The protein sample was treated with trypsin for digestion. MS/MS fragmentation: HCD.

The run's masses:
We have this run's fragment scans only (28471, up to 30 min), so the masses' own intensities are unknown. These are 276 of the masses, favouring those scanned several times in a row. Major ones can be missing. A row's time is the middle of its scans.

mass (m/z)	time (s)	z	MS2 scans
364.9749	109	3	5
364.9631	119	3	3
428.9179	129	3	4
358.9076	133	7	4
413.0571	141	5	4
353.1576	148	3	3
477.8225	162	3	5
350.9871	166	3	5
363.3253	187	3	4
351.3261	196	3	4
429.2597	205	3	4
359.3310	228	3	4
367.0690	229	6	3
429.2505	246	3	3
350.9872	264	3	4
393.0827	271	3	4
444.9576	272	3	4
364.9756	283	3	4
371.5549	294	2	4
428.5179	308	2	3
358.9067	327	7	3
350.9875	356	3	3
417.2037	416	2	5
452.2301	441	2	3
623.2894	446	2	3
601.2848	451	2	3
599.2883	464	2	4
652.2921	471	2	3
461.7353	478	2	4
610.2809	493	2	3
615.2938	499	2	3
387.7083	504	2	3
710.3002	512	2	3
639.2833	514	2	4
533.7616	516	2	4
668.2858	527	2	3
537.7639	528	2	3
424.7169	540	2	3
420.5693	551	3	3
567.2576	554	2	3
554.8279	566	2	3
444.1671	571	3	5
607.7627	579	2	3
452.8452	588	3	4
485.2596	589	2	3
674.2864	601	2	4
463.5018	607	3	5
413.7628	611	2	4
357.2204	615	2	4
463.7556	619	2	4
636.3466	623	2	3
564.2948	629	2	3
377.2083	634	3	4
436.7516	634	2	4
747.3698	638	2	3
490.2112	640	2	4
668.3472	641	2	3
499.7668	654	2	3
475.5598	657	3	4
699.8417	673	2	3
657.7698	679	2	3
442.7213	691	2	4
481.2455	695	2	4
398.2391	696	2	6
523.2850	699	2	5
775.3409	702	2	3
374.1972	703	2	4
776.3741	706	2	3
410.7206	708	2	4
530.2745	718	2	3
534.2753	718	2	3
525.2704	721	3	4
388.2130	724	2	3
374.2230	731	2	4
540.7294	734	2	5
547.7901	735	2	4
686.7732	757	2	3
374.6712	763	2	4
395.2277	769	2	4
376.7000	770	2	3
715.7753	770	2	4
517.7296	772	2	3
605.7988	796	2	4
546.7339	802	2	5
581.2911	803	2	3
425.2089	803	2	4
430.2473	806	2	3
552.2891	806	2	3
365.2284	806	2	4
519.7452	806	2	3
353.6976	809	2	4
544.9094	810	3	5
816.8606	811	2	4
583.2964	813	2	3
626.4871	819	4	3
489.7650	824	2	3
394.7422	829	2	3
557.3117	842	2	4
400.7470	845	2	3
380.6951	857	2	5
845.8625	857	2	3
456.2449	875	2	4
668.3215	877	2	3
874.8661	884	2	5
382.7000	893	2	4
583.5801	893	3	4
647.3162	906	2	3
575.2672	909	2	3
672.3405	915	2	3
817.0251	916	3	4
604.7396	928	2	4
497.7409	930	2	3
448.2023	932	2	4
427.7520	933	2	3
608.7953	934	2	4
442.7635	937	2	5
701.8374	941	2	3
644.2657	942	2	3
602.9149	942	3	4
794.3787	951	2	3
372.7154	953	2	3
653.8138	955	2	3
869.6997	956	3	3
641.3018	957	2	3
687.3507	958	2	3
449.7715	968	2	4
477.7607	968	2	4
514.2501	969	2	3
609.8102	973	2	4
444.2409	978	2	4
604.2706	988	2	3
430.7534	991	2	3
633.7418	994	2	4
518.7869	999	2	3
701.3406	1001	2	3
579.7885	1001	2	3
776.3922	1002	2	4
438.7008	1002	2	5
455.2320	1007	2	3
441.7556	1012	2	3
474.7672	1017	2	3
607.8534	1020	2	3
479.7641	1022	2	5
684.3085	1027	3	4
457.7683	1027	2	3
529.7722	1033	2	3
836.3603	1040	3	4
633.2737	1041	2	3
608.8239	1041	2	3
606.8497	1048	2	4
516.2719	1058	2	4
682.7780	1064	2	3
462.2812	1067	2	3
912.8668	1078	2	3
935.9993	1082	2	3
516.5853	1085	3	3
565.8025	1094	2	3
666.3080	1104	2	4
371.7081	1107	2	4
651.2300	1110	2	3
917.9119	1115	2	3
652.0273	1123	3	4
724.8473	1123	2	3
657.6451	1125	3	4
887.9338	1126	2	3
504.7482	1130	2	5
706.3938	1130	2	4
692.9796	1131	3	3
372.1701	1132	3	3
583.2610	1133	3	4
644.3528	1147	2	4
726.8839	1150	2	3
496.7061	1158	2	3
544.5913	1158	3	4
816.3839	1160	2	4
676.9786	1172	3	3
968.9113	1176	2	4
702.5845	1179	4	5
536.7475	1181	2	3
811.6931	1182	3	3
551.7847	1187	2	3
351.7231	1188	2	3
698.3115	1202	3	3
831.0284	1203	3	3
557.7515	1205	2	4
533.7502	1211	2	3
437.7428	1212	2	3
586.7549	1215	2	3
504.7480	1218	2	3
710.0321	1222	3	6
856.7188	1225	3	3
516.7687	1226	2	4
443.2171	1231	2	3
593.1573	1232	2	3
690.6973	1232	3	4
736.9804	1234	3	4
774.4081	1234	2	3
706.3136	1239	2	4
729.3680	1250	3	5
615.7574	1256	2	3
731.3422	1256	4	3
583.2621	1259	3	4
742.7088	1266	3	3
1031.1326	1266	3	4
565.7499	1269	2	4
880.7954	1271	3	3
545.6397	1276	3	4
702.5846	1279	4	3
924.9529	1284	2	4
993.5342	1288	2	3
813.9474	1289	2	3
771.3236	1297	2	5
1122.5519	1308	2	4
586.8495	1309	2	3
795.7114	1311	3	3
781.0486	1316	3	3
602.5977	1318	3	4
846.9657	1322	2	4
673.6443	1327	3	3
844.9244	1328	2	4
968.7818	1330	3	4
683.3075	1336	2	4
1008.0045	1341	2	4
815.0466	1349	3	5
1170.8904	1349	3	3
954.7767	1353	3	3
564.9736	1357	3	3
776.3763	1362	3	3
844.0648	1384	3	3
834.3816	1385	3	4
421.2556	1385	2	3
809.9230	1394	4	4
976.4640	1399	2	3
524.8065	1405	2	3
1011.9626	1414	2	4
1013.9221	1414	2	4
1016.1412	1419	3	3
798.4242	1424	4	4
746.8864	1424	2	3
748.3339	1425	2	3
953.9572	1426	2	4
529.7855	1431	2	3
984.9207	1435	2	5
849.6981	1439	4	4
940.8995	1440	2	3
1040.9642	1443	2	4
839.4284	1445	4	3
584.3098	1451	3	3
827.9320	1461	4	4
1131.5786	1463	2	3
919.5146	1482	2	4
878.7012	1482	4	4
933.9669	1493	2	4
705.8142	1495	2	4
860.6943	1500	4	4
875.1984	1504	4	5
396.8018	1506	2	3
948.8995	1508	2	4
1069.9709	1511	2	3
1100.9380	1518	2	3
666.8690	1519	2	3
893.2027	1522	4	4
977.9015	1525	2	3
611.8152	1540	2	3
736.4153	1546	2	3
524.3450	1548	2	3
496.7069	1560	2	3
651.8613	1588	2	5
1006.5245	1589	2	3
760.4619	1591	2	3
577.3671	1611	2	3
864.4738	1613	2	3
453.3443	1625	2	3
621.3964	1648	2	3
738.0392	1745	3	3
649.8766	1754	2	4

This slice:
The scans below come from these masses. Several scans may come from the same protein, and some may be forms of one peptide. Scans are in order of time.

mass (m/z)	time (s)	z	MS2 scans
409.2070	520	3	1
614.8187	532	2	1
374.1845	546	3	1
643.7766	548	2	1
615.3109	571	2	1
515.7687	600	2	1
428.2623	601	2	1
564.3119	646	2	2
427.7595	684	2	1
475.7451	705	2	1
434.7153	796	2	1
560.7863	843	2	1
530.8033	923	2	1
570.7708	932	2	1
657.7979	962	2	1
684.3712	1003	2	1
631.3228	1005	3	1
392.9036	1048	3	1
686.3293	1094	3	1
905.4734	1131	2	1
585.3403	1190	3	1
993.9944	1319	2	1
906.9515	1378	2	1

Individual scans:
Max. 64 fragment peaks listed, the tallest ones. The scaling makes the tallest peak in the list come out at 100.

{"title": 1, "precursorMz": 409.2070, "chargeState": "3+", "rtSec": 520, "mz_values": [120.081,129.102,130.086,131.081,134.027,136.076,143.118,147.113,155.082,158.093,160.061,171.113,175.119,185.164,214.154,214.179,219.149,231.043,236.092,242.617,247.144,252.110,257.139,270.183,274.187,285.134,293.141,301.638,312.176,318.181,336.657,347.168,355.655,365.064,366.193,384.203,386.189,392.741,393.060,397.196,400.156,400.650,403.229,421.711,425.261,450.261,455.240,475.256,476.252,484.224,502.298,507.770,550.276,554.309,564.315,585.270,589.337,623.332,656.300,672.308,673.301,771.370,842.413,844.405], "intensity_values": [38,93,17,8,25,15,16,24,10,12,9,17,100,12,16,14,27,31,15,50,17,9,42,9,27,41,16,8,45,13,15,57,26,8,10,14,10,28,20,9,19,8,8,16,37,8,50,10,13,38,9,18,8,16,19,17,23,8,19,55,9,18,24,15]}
Fragment matches: y1 +R = 175.119, y3 +GD = 347.168, y4 +H = 484.224, y4²⁺ = 242.617, y5 +T = 585.270, y5²⁺ = 293.141, y6 +S = 672.308, y6²⁺ = 336.657, y7 +V = 771.370, y7²⁺ = 386.189, y8 +A = 842.413, y8²⁺ = 421.711, b2 +HF = 285.134, b3 +V = 384.203, b4 +A = 455.240, b5 +V = 554.309, y1-NH3 = 158.093, b3-H2O = 366.193, b6-H2O = 623.332, a2 = 257.139, internal VA-CO = 143.118, internal VA = 171.113, internal FV-CO = 219.149, internal FV = 247.144, internal VAV = 270.183, internal FVA = 318.181, immonium F = 120.081
Best match: HFVAVSTHGDR
Confidence in the match: very high

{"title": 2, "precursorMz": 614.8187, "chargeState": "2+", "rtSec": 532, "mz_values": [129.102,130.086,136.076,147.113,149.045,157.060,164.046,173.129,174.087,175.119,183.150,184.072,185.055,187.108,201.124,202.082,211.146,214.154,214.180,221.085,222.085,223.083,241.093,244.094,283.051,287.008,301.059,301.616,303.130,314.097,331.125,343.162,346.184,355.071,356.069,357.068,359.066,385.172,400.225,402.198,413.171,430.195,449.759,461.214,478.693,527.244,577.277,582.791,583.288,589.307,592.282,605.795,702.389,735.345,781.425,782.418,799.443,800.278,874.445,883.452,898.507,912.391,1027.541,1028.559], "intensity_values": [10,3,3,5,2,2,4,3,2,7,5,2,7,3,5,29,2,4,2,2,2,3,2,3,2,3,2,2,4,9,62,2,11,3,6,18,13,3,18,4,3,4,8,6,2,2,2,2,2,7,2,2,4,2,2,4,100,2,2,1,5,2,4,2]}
Fragment matches: y1 +R = 175.119, y3 +NG = 346.184, y4 +D = 461.214, y5 +K = 589.307, y6 +I = 702.389, y7 +P = 799.443, y7²⁺ = 400.225, y8 +V = 898.507, y8²⁺ = 449.759, b2 +SN = 202.082, b3 +E = 331.125, b4 +V = 430.195, b5 +P = 527.244, b8 +IKD = 883.452, y7-H2O = 781.425, y7-NH3 = 782.418, b2-H2O = 184.072, b2-NH3 = 185.055, b3-NH3 = 314.097, b4-NH3 = 413.171, a2 = 174.087, a3 = 303.130, a4 = 402.198, internal PI-CO = 183.150, internal PI = 211.146, internal NE = 244.094, internal NEV = 343.162
Best match: SNEVPIKDNGR
Confidence in the match: very high

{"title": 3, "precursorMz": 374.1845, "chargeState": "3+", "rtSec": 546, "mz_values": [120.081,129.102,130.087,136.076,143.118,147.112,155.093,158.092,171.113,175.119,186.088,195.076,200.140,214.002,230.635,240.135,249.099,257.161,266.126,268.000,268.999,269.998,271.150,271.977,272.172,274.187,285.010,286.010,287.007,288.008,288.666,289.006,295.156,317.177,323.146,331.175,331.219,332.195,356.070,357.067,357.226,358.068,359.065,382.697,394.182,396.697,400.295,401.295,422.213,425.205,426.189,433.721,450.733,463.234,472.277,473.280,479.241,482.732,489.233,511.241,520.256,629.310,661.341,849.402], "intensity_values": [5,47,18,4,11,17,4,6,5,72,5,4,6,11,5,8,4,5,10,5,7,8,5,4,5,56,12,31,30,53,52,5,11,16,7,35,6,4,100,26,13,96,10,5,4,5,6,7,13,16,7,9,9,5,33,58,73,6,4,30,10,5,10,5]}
Fragment matches: y1 +R = 175.119, y2 +R = 331.219, y3²⁺ +E = 230.635, y4²⁺ +E = 295.156, y6²⁺ +M(ox)D = 426.189, y7²⁺ +I = 482.732, y8²⁺ +G = 511.241, y1-NH3 = 158.092, y7-CH4SO²⁺ = 450.733, y8-CH4SO²⁺ = 479.241, a2 = 129.102
Best match: VGIM(ox)DEERR
Confidence in the match: very high

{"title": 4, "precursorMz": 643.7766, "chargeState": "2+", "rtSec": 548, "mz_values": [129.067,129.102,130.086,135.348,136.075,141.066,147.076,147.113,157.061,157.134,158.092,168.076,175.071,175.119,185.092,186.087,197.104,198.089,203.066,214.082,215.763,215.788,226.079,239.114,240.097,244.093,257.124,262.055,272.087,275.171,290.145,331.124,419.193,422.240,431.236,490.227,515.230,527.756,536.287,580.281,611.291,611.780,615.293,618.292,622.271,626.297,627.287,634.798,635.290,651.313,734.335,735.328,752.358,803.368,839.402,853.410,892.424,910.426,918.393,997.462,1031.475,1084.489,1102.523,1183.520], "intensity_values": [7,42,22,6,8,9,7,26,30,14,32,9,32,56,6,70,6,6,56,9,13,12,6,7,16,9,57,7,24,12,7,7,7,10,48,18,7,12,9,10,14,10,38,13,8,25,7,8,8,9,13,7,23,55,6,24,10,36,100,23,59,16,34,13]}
Fragment matches: y1 +K = 147.113, y2 +Q = 275.171, y3 +F = 422.240, y4 +N = 536.287, y5 +D = 651.313, y6 +T = 752.358, y7 +T = 853.410, y8 +G = 910.426, y9 +S = 997.462, y10 +S = 1084.489, b2 +SD = 203.066, y1-H2O = 129.102, y1-NH3 = 130.086, y6-NH3 = 735.328, y8-H2O = 892.424, y9-H2O²⁺ = 490.227, b3-H2O = 272.087, a2 = 175.071, internal TDN = 331.124
Best match: SDSSGTTDNFQK
Confidence in the match: very high

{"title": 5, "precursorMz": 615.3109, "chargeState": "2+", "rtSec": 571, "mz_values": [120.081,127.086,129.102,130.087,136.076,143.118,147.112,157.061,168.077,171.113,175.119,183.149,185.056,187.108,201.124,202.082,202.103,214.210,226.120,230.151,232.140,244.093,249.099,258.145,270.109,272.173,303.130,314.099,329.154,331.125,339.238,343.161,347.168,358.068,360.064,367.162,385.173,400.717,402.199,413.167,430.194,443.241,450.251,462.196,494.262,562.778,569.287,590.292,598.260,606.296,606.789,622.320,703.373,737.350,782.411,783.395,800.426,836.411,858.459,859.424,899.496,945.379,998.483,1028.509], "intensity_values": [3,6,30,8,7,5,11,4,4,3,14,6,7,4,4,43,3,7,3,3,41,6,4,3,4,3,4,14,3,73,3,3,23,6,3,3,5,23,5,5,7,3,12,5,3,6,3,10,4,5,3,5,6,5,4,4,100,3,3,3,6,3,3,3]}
Compared with scan 2, this peptide measures about 0.98 Da heavier. Recurring here: scan 2's b2, b3, b4 and y1. Shifted by that mass: scan 2's y3 to 347.168, y4 to 462.196, y5 to 590.292, y6 to 703.373, y7 to 800.426.
Fragment matches: y1 +R = 175.119, y2 +G = 232.140, y3 +N(deam) = 347.168, y4 +D = 462.196, y5 +K = 590.292, y6 +I = 703.373, y7 +P = 800.426, y7²⁺ = 400.717, y8 +V = 899.496, y8²⁺ = 450.251, b2 +SN = 202.082, b3 +E = 331.125, b4 +V = 430.194, b9 = 998.483, y3-H2O = 329.154, y7-H2O = 782.411, y7-NH3 = 783.395, b2-NH3 = 185.056, b3-NH3 = 314.099, b4-NH3 = 413.167, b6-H2O = 622.320, a3 = 303.130, a4 = 402.199, internal NE = 244.093, internal PIK = 339.238, internal NEV = 343.161
Best match: SNEVPIKDN(deam)GR
Confidence in the match: very high

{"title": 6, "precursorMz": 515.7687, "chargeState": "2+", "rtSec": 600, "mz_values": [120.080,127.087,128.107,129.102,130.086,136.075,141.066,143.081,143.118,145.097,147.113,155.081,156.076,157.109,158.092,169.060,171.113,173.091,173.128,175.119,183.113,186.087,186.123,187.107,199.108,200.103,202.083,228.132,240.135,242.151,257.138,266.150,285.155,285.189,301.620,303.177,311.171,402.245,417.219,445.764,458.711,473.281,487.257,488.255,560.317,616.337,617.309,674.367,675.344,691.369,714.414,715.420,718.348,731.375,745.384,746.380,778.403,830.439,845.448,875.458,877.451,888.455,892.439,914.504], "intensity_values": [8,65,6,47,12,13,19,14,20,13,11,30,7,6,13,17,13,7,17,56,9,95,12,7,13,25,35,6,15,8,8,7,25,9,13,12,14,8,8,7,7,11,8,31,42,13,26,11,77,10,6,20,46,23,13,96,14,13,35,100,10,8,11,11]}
Fragment matches: y1 +R = 175.119, y3 +GA = 303.177, y4 +V = 402.245, y5 +A = 473.281, y6 +S = 560.317, y7 +D = 675.344, y8 +A = 746.380, y9 +V = 845.448, b2 +AN = 186.087, b3 +V = 285.155, y1-H2O = 157.109, b2-NH3 = 169.060, a2 = 158.092, internal AVG = 228.132
Best match: ANVADSAVGAR
Confidence in the match: very high

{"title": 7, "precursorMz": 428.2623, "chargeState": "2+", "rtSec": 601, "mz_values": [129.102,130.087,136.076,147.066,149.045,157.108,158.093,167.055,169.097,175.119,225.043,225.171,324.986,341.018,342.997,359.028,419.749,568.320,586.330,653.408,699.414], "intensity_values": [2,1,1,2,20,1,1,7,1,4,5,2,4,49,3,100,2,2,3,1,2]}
Fragment matches: y1 +R = 175.119, y6 = 586.330, y7 +L = 699.414, b6 = 568.320, y1-H2O = 157.108, y1-NH3 = 158.093, precursor-NH3²⁺ = 419.749
Best match: RLPGSGLR
Confidence in the match: high

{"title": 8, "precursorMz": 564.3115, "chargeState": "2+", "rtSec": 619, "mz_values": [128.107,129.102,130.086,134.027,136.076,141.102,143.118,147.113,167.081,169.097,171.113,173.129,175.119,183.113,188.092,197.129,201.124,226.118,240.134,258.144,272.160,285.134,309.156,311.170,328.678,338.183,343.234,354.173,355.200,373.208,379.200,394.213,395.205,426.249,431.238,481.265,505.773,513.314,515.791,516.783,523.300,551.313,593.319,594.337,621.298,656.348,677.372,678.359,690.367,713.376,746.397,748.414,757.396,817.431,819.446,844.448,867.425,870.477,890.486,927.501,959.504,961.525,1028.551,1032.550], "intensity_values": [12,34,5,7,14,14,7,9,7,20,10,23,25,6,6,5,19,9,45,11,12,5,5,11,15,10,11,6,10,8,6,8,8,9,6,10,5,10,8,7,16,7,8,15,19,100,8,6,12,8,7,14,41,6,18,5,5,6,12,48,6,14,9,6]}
Fragment matches: y1 +R = 175.119, y3 +QQ = 431.238, y5 +PQ = 656.348, y5²⁺ = 328.678, y6 +T = 757.396, y6²⁺ = 379.200, y7 +L = 870.477, y8 +G = 927.501, y9 +T = 1028.551, b2 +VT = 201.124, b3 +G = 258.144, y9-H2O²⁺ = 505.773, b2-H2O = 183.113, b3-H2O = 240.134, a2 = 173.129, internal GL-CO = 143.118, internal GL = 171.113, internal PQ = 226.118, internal TGL = 272.160, internal TGLT = 373.208
Best match: VTGLTPQQQR
Confidence in the match: very high

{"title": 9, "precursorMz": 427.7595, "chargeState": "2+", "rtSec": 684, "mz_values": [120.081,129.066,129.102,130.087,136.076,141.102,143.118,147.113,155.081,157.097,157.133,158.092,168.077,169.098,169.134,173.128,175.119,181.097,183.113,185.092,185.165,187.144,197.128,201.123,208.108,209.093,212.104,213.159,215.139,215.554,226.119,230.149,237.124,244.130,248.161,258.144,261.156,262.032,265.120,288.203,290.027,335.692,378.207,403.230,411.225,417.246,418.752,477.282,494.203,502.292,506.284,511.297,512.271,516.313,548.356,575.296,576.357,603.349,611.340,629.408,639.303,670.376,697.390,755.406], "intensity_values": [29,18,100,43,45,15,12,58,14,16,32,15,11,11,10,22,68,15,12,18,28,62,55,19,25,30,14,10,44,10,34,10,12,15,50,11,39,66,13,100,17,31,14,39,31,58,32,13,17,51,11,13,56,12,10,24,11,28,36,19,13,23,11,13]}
Fragment matches: y1 +K = 147.113, y2 +N = 261.156, y4 +GV = 417.246, y5 +V = 516.313, b2 +QP = 226.119, y1-H2O = 129.102, y1-NH3 = 130.087, y2-NH3 = 244.130, b2-H2O = 208.108, b2-NH3 = 209.093, b5-H2O = 477.282, b6-H2O = 576.357, precursor-H2O²⁺ = 418.752
Best match: QPLVGVNK
Confidence in the match: high

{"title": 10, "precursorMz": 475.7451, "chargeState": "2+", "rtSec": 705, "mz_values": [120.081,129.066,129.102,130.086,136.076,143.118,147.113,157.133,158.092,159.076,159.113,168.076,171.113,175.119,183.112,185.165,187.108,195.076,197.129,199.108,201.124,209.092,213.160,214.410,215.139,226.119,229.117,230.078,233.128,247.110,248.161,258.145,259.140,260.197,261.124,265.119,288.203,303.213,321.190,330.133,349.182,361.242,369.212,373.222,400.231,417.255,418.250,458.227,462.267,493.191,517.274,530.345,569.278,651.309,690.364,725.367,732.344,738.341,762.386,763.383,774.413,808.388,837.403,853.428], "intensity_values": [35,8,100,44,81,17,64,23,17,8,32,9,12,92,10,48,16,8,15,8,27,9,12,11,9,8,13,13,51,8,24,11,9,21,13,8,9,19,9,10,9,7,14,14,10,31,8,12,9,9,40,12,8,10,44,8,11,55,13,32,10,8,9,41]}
Fragment matches: y1 +K = 147.113, y2 +T = 248.161, y3 +I = 361.242, y6 +AEE = 690.364, y7 +Y = 853.428, b2 +PY = 261.124, y1-H2O = 129.102, y1-NH3 = 130.086, a2 = 233.128, internal YAEE = 493.191, immonium Y = 136.076
Best match: PYAEEITK
Confidence in the match: very high

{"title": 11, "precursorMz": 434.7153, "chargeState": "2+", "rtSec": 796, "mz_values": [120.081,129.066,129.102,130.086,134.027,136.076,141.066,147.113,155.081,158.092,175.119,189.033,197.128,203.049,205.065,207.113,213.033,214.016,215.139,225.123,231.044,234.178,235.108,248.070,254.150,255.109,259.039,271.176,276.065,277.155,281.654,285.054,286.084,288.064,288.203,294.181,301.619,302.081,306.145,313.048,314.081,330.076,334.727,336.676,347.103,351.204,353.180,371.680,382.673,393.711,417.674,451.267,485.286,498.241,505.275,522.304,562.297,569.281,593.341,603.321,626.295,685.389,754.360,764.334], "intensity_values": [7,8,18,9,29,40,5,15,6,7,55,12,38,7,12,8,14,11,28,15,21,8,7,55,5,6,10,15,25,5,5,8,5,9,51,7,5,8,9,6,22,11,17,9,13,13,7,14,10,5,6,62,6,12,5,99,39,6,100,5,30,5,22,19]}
Fragment matches: y1 +K = 147.113, y2 +F = 294.181, y3 +G = 351.204, y4 +M(ox) = 498.241, y5 +A = 569.281, y6 +G = 626.295, y1-H2O = 129.102, y1-NH3 = 130.086, y2-NH3 = 277.155, y5-CH4SO = 505.275, y6-CH4SO = 562.297, b2-H2O = 225.123, b4-H2O = 353.180, a2 = 215.139, immonium F = 120.081
Best match: ELGAM(ox)GFK
Confidence in the match: high

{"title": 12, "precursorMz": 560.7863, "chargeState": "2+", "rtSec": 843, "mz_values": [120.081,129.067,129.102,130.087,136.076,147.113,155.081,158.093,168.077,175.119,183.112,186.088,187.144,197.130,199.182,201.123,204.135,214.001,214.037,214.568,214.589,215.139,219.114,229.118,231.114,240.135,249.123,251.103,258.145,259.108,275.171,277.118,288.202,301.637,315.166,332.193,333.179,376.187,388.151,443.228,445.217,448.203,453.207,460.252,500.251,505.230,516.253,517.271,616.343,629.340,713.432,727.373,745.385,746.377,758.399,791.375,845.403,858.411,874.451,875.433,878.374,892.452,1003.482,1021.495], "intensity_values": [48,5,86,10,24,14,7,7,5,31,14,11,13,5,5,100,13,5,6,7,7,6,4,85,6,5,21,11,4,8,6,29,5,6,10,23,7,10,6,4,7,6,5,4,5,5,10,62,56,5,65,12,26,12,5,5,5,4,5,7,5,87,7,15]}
Fragment matches: y1 +K = 147.113, y2 +Q = 275.171, y3 +G = 332.193, y4 +Q = 460.252, y5 +G = 517.271, y6 +V = 616.343, y7 +E = 745.385, y8 +F = 892.452, y9 +E = 1021.495, b2 +VE = 229.118, b3 +F = 376.187, b4 +E = 505.230, y1-H2O = 129.102, y1-NH3 = 130.087, y2-NH3 = 258.145, y3-NH3 = 315.166, y4-NH3 = 443.228, y5-NH3 = 500.251, y7-H2O = 727.373, y8-NH3 = 875.433, y9-H2O = 1003.482, a2 = 201.123, internal GQ-CO = 158.093, internal GQ = 186.088, internal EF-CO = 249.123, internal EF-H2O = 259.108, internal EF = 277.118, immonium F = 120.081
Best match: VEFEVGQGQK
Confidence in the match: very high

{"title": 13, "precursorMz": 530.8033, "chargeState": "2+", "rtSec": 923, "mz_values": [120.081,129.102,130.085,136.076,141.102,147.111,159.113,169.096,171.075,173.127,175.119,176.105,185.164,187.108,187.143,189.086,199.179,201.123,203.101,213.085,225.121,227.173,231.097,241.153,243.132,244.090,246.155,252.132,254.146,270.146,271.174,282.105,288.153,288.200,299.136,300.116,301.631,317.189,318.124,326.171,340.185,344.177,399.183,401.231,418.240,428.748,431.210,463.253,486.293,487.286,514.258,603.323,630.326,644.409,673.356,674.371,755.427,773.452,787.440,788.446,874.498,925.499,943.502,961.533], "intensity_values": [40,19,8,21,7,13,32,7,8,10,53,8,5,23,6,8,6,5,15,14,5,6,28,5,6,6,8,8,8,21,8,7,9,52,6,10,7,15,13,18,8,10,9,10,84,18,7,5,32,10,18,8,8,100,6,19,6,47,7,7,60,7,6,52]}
Fragment matches: y1 +R = 175.119, y2 +A = 246.155, y3 +A = 317.189, y4 +T = 418.240, y6 +LI = 644.409, y7 +E = 773.452, y8 +T = 874.498, y9 +S = 961.533, b2 +VS = 187.108, b3 +T = 288.153, y8-H2O²⁺ = 428.748, b2-H2O = 169.096, b3-H2O = 270.146, b4-H2O = 399.183, a2 = 159.113, internal ST-H2O = 171.075, internal ST = 189.086, internal TE-CO = 203.101, internal TE-H2O = 213.085, internal EL-H2O = 225.121, internal TE = 231.097, internal EL = 243.132, internal STEL = 431.210
Best match: VSTELITAAR
Confidence in the match: very high

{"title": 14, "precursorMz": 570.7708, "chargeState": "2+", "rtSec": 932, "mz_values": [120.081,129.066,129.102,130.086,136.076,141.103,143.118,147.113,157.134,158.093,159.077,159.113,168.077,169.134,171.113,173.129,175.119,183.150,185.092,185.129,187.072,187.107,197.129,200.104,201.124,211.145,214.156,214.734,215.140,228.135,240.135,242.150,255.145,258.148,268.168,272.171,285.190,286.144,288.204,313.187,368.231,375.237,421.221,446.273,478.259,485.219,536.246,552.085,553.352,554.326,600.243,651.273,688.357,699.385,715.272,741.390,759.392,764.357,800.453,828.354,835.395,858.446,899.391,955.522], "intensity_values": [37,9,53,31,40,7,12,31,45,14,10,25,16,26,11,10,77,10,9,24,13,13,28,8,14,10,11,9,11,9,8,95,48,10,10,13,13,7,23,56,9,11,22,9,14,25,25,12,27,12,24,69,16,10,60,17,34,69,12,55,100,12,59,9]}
Fragment matches: y1 +R = 175.119, y3 +YM(ox) = 485.219, y4 +D = 600.243, y5 +D = 715.272, y6 +I = 828.354, y7 +A = 899.391, b2 +GA = 129.066, b3 +I = 242.150, b4 +A = 313.187, y1-NH3 = 158.093, y3-CH4SO = 421.221, y4-CH4SO = 536.246, y5-CH4SO = 651.273, y6-CH4SO = 764.357, y7-CH4SO = 835.395, a3 = 214.156, a4 = 285.190, immonium Y = 136.076
Best match: GAIAIDDYM(ox)R
Confidence in the match: very high

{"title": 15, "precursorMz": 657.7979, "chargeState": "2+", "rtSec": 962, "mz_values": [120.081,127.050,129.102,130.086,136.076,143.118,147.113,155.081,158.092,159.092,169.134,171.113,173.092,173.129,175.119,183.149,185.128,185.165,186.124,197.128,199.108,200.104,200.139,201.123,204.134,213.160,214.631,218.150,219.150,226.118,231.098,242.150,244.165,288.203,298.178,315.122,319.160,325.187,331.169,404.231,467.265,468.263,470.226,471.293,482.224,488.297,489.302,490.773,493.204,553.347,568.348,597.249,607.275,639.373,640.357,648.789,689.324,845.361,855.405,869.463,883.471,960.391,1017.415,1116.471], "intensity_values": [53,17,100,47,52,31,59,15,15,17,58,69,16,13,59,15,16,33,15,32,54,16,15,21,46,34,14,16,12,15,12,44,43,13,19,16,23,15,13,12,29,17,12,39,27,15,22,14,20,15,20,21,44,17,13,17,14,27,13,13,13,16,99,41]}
Fragment matches: y1 +K = 147.113, y2 +G = 204.134, y3 +D = 319.160, y4 +Y = 482.224, y5 +D = 597.249, y7 +TF = 845.361, y8 +D = 960.391, y9 +G = 1017.415, y10 +V = 1116.471, y11²⁺ +P = 607.275, b2 +TP = 199.108, b3 +V = 298.178, b5 +GD = 470.226, y1-H2O = 129.102, y1-NH3 = 130.086, y2-H2O = 186.124, a2 = 171.113, precursor-H2O²⁺ = 648.789, internal PV-CO = 169.134, internal PV = 197.128, immonium F = 120.081, immonium Y = 136.076
Best match: TPVGDTFDYDGK
Confidence in the match: very high

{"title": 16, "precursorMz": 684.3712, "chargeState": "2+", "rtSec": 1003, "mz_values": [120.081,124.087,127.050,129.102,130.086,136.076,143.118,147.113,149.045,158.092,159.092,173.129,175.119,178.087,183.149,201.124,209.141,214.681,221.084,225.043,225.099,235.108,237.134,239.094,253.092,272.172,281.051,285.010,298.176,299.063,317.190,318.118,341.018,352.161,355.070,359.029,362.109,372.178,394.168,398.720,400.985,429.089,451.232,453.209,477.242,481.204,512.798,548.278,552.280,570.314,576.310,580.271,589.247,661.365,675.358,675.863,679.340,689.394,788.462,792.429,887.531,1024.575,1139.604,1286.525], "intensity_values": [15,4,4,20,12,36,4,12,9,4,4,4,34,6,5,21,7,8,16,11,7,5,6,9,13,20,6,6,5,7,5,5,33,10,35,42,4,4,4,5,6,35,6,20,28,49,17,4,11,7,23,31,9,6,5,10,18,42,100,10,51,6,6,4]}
Fragment matches: y1 +R = 175.119, y5 = 477.242, y6 +V = 576.310, y7 +L = 689.394, y8 +V = 788.462, y9 +V = 887.531, y10²⁺ +H = 512.798, y11²⁺ +D = 570.314, b4 = 481.204, b5 +V = 580.271, b6 +V = 679.340, b7 +L = 792.429, y1-NH3 = 158.092, a2 = 201.124, a4 = 453.209, a5 = 552.280, precursor-H2O²⁺ = 675.358, internal HV-CO = 209.141, internal DH-CO = 225.099, internal HV = 237.134, internal DH = 253.092, internal DHV = 352.161, internal DHVV = 451.232
Best match: DIDHVVLVGGSTR
Confidence in the match: very high

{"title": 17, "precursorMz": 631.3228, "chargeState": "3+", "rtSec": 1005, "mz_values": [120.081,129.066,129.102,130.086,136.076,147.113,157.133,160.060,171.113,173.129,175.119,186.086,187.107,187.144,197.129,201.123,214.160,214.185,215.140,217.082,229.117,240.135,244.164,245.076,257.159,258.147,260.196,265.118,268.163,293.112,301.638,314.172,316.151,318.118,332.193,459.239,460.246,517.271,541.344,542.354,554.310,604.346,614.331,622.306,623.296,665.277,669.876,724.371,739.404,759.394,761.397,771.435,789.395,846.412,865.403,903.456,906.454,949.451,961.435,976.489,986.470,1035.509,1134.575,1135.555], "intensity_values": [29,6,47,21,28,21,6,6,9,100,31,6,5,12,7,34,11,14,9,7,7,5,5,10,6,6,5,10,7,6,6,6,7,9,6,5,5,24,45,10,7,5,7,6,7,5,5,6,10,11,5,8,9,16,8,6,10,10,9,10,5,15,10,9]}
Fragment matches: y1 +K = 147.113, y3 +GQ = 332.193, y4 +Q = 460.246, y5 +G = 517.271, y7 +EI = 759.394, y8 +F = 906.454, y9 +E = 1035.509, y10 +V = 1134.575, y13²⁺ +GQK = 724.371, y15²⁺ +DE = 846.412, b2 +SL = 201.123, b3 +D = 316.151, b9 = 986.470, y1-H2O = 129.102, y1-NH3 = 130.086, y2-H2O = 257.159, y2-NH3 = 258.147, b11-NH3²⁺ = 623.296, a2 = 173.129, internal IG = 171.113, internal GQ = 186.086, internal DE-CO = 217.082, internal LD = 229.117, internal DE = 245.076, immonium F = 120.081
Best match: SLDEGQKVEFEIGQGQK
Confidence in the match: high

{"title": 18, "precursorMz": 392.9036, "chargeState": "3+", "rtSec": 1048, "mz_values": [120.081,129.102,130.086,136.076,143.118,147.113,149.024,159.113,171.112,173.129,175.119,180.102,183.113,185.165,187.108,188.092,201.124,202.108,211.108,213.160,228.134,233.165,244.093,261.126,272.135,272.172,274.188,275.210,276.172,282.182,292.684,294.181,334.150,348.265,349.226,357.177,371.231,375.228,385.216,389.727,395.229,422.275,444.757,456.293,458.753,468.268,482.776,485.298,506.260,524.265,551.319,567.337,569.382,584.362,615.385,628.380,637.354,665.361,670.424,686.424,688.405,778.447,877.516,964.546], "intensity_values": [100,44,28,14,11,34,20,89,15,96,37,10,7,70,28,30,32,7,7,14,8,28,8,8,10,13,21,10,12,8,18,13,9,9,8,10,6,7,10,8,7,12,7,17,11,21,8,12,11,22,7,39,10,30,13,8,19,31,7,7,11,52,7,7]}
Fragment matches: y1 +K = 147.113, y2 +K = 275.210, y3 +F = 422.275, y4 +E = 551.319, y5 +N = 665.361, y6 +I = 778.447, y6²⁺ = 389.727, y7 +V = 877.516, y8 +S = 964.546, y8²⁺ = 482.776, b2 +LV = 213.160, y1-H2O = 129.102, y1-NH3 = 130.086, b3-H2O = 282.182, a2 = 185.165, internal INE = 357.177, immonium F = 120.081
Best match: LVSVINEFKK
Confidence in the match: very high

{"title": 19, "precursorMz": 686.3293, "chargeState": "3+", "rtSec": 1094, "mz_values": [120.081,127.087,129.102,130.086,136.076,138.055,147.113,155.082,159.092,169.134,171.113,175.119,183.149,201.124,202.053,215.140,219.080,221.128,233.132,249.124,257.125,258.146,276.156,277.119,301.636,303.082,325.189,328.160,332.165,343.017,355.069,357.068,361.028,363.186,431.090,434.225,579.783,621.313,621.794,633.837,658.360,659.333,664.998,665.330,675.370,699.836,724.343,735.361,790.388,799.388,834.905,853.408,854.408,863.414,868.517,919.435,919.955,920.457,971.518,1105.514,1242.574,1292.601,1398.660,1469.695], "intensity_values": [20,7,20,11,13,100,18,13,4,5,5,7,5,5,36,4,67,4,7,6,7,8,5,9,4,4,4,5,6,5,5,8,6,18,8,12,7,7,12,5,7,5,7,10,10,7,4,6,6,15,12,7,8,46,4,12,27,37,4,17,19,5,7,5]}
Fragment matches: y1 +K = 147.113, y2 +E = 276.156, y3 +S = 363.186, y4 +A = 434.225, y6 +QL = 675.370, y7 +D = 790.388, y8 +E = 919.435, y9 +W = 1105.514, y10 +H = 1242.574, y10²⁺ = 621.794, y12 +GV = 1398.660, y12²⁺ = 699.836, y13 +A = 1469.695, y13²⁺ = 735.361, y15²⁺ +GA = 799.388, y16²⁺ +A = 834.905, y17²⁺ +G = 863.414, y18²⁺ +I = 919.955, b2 +AM(ox) = 219.080, b3 +I = 332.165, y1-H2O = 129.102, y1-NH3 = 130.086, y2-H2O = 258.146, y17-H2O²⁺ = 854.408, b2-CH4SO = 155.082, b4-CH4SO = 325.189, precursor-CH4SO³⁺ = 664.998, internal IG = 171.113, internal GAGA = 257.125, immonium W = 159.092, precursor-CH4SO³⁺ iso1 = 665.330, y18²⁺ iso1 = 920.457
Best match: AM(ox)IGAGAAGVHWEDQLASEK
Confidence in the match: very high

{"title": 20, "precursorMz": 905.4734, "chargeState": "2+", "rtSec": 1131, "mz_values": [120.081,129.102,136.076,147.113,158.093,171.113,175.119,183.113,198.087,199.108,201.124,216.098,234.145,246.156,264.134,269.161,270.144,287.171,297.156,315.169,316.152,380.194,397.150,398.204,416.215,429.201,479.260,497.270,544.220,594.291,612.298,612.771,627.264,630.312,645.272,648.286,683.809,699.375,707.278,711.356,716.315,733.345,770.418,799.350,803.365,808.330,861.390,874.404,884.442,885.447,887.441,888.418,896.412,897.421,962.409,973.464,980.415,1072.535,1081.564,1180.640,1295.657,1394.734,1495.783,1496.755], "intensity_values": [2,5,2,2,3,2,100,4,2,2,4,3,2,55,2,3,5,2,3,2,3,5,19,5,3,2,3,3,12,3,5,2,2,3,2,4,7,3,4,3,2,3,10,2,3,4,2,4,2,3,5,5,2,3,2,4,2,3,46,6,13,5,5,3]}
Fragment matches: y1 +R = 175.119, y6 = 699.375, y7 +A = 770.418, y8 +D = 885.447, y10 +PV = 1081.564, y11 +V = 1180.640, y12 +D = 1295.657, y13 +V = 1394.734, y14 +T = 1495.783, b3 +AGS = 216.098, b4 +V = 315.169, b5 +T = 416.215, b7 +VD = 630.312, y1-NH3 = 158.093, b3-H2O = 198.087, b4-H2O = 297.156, b5-H2O = 398.204, b6-H2O = 497.270, b7-H2O = 612.298, a4 = 287.171, internal VT-H2O = 183.113, internal VT = 201.124, internal TVD = 316.152
Best match: AGSVTVDVPVDAGPQLER
Confidence in the match: very high

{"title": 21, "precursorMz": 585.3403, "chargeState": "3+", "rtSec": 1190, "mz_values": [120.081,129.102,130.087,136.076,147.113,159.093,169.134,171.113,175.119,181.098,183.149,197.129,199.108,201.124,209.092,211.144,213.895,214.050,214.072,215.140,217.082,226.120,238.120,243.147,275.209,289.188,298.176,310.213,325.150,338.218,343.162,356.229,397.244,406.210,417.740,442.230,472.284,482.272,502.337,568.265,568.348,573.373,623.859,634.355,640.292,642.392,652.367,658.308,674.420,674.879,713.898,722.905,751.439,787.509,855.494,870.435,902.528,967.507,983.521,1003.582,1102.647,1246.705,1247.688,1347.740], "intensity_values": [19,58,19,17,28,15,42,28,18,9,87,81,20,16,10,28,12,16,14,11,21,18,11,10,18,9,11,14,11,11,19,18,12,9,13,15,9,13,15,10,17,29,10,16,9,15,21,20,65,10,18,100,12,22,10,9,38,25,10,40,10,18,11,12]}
Fragment matches: y1 +K = 147.113, y2 +K = 275.209, y4 +NL = 502.337, y5 +A = 573.373, y6 +T = 674.420, y7 +L = 787.509, y8 +D = 902.528, y9 +T = 1003.582, y10 +V = 1102.647, y12 +GS = 1246.705, y12²⁺ = 623.859, y13 +T = 1347.740, y14²⁺ +P = 722.905, y14³⁺ = 482.272, b2 +VP = 197.129, b3 +I = 310.213, b7 = 652.367, b8 +V = 751.439, b10 +TD = 967.507, y1-H2O = 129.102, y1-NH3 = 130.087, y14-H2O²⁺ = 713.898, b7-H2O = 634.355, a2 = 169.134, internal PT-CO = 171.113, internal PT-H2O = 181.098, internal PI-CO = 183.149, internal PT = 199.108, internal VT = 201.124, internal PI = 211.144, internal LT = 215.140, internal TD = 217.082, internal PTGS = 343.162, internal NLK = 356.229, internal PTGSV = 442.230
Best match: VPIPTGSVTDLTANLKK
Confidence in the match: very high

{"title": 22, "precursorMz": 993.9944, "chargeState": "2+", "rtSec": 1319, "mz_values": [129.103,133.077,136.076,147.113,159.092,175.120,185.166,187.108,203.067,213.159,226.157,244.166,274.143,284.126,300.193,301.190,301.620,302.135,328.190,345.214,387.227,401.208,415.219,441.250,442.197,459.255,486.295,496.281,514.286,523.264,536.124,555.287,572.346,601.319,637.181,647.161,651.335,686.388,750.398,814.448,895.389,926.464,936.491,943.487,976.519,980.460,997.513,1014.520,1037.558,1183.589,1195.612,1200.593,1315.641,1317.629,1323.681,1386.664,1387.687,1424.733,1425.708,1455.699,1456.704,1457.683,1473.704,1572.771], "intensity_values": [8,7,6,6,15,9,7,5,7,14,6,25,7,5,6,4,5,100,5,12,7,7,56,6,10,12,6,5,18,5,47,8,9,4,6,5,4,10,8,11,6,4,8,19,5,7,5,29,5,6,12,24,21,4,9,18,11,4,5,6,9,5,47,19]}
Fragment matches: y1 +K = 147.113, y2 +P = 244.166, y3 +T = 345.214, y4 +N = 459.255, y5 +L = 572.346, y6 +N = 686.388, y7 +Q = 814.448, y8 +E = 943.487, y9 +A = 1014.520, y10 +W = 1200.593, y11 +D = 1315.641, y12 +A = 1386.664, y13 +S = 1473.704, y14 +V = 1572.771, b2 +SD = 203.067, b3 +V = 302.135, b4 +L = 415.219, b5 +V = 514.286, b6 +S = 601.319, y1-H2O = 129.103, y2-H2O = 226.157, y3-NH3 = 328.190, y4-H2O = 441.250, y8-NH3 = 926.464, y9-NH3 = 997.513, y10-NH3 = 1183.589, y13-H2O = 1455.699, b3-H2O = 284.126, b5-H2O = 496.281, a3 = 274.143, a4 = 387.227, a5 = 486.295, internal VL-CO = 185.166, internal VS = 187.108, internal VL = 213.159, internal LVS = 300.193, immonium W = 159.092, y13-H2O iso1 = 1456.704
Best match: SDVLVSADWAEQNLNTPK
Confidence in the match: very high

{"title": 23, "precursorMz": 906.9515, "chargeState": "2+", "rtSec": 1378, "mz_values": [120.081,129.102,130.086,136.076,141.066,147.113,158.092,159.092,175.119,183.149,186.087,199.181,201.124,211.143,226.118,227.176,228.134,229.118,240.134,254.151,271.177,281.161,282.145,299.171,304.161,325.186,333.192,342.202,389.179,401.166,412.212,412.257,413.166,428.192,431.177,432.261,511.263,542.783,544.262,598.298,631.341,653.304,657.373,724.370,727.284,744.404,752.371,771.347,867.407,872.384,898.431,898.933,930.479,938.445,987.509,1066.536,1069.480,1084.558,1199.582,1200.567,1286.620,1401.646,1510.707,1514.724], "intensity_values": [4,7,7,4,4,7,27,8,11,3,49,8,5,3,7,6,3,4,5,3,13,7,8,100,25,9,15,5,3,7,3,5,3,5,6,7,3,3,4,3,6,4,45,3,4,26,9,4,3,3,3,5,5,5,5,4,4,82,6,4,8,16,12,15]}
Fragment matches: y1 +K = 147.113, y2 +W = 333.192, y3 +V = 432.261, y5 +PQ = 657.373, y6 +S = 744.404, y7 +W = 930.479, y8 +G = 987.509, y9 +P = 1084.558, y9²⁺ = 542.783, y10 +D = 1199.582, y11 +S = 1286.620, y12 +D = 1401.646, y13 +I = 1514.724, b2 +NA = 186.087, b3 +I = 299.171, b4 +I = 412.257, y1-H2O = 129.102, y1-NH3 = 130.086, b3-H2O = 281.161, b3-NH3 = 282.145, a2 = 158.092, a3 = 271.177, precursor-NH3²⁺ = 898.431, internal II-CO = 199.181, internal ID-CO = 201.124, internal PQ = 226.118, internal II = 227.176, internal QV = 228.134, internal ID = 229.118, internal PQV = 325.186, internal IID = 342.202, internal PGWS = 428.192, internal IDSD = 431.177, internal PQVW = 511.263, internal PGWSPQ = 653.304, immonium W = 159.092, precursor-NH3²⁺ iso1 = 898.933
Best match: NAIIDSDPGWSPQVWK
Confidence in the match: very high

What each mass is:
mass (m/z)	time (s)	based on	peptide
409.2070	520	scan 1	HFVAVSTHGDR
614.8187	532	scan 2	SNEVPIKDNGR
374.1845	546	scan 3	VGIM(ox)DEERR
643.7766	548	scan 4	SDSSGTTDNFQK
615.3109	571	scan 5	SNEVPIKDN(deam)GR
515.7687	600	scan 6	ANVADSAVGAR
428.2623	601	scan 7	RLPGSGLR
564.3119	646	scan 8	VTGLTPQQQR
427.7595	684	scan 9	QPLVGVNK
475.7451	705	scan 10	PYAEEITK
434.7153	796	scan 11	ELGAM(ox)GFK
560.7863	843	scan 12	VEFEVGQGQK
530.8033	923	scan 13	VSTELITAAR
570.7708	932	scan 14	GAIAIDDYM(ox)R
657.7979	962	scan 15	TPVGDTFDYDGK
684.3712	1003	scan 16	DIDHVVLVGGSTR
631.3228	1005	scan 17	SLDEGQKVEFEIGQGQK
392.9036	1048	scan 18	LVSVINEFKK
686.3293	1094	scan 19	AM(ox)IGAGAAGVHWEDQLASEK
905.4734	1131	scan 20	AGSVTVDVPVDAGPQLER
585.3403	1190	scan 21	VPIPTGSVTDLTANLKK
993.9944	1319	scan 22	SDVLVSADWAEQNLNTPK
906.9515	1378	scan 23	NAIIDSDPGWSPQVWK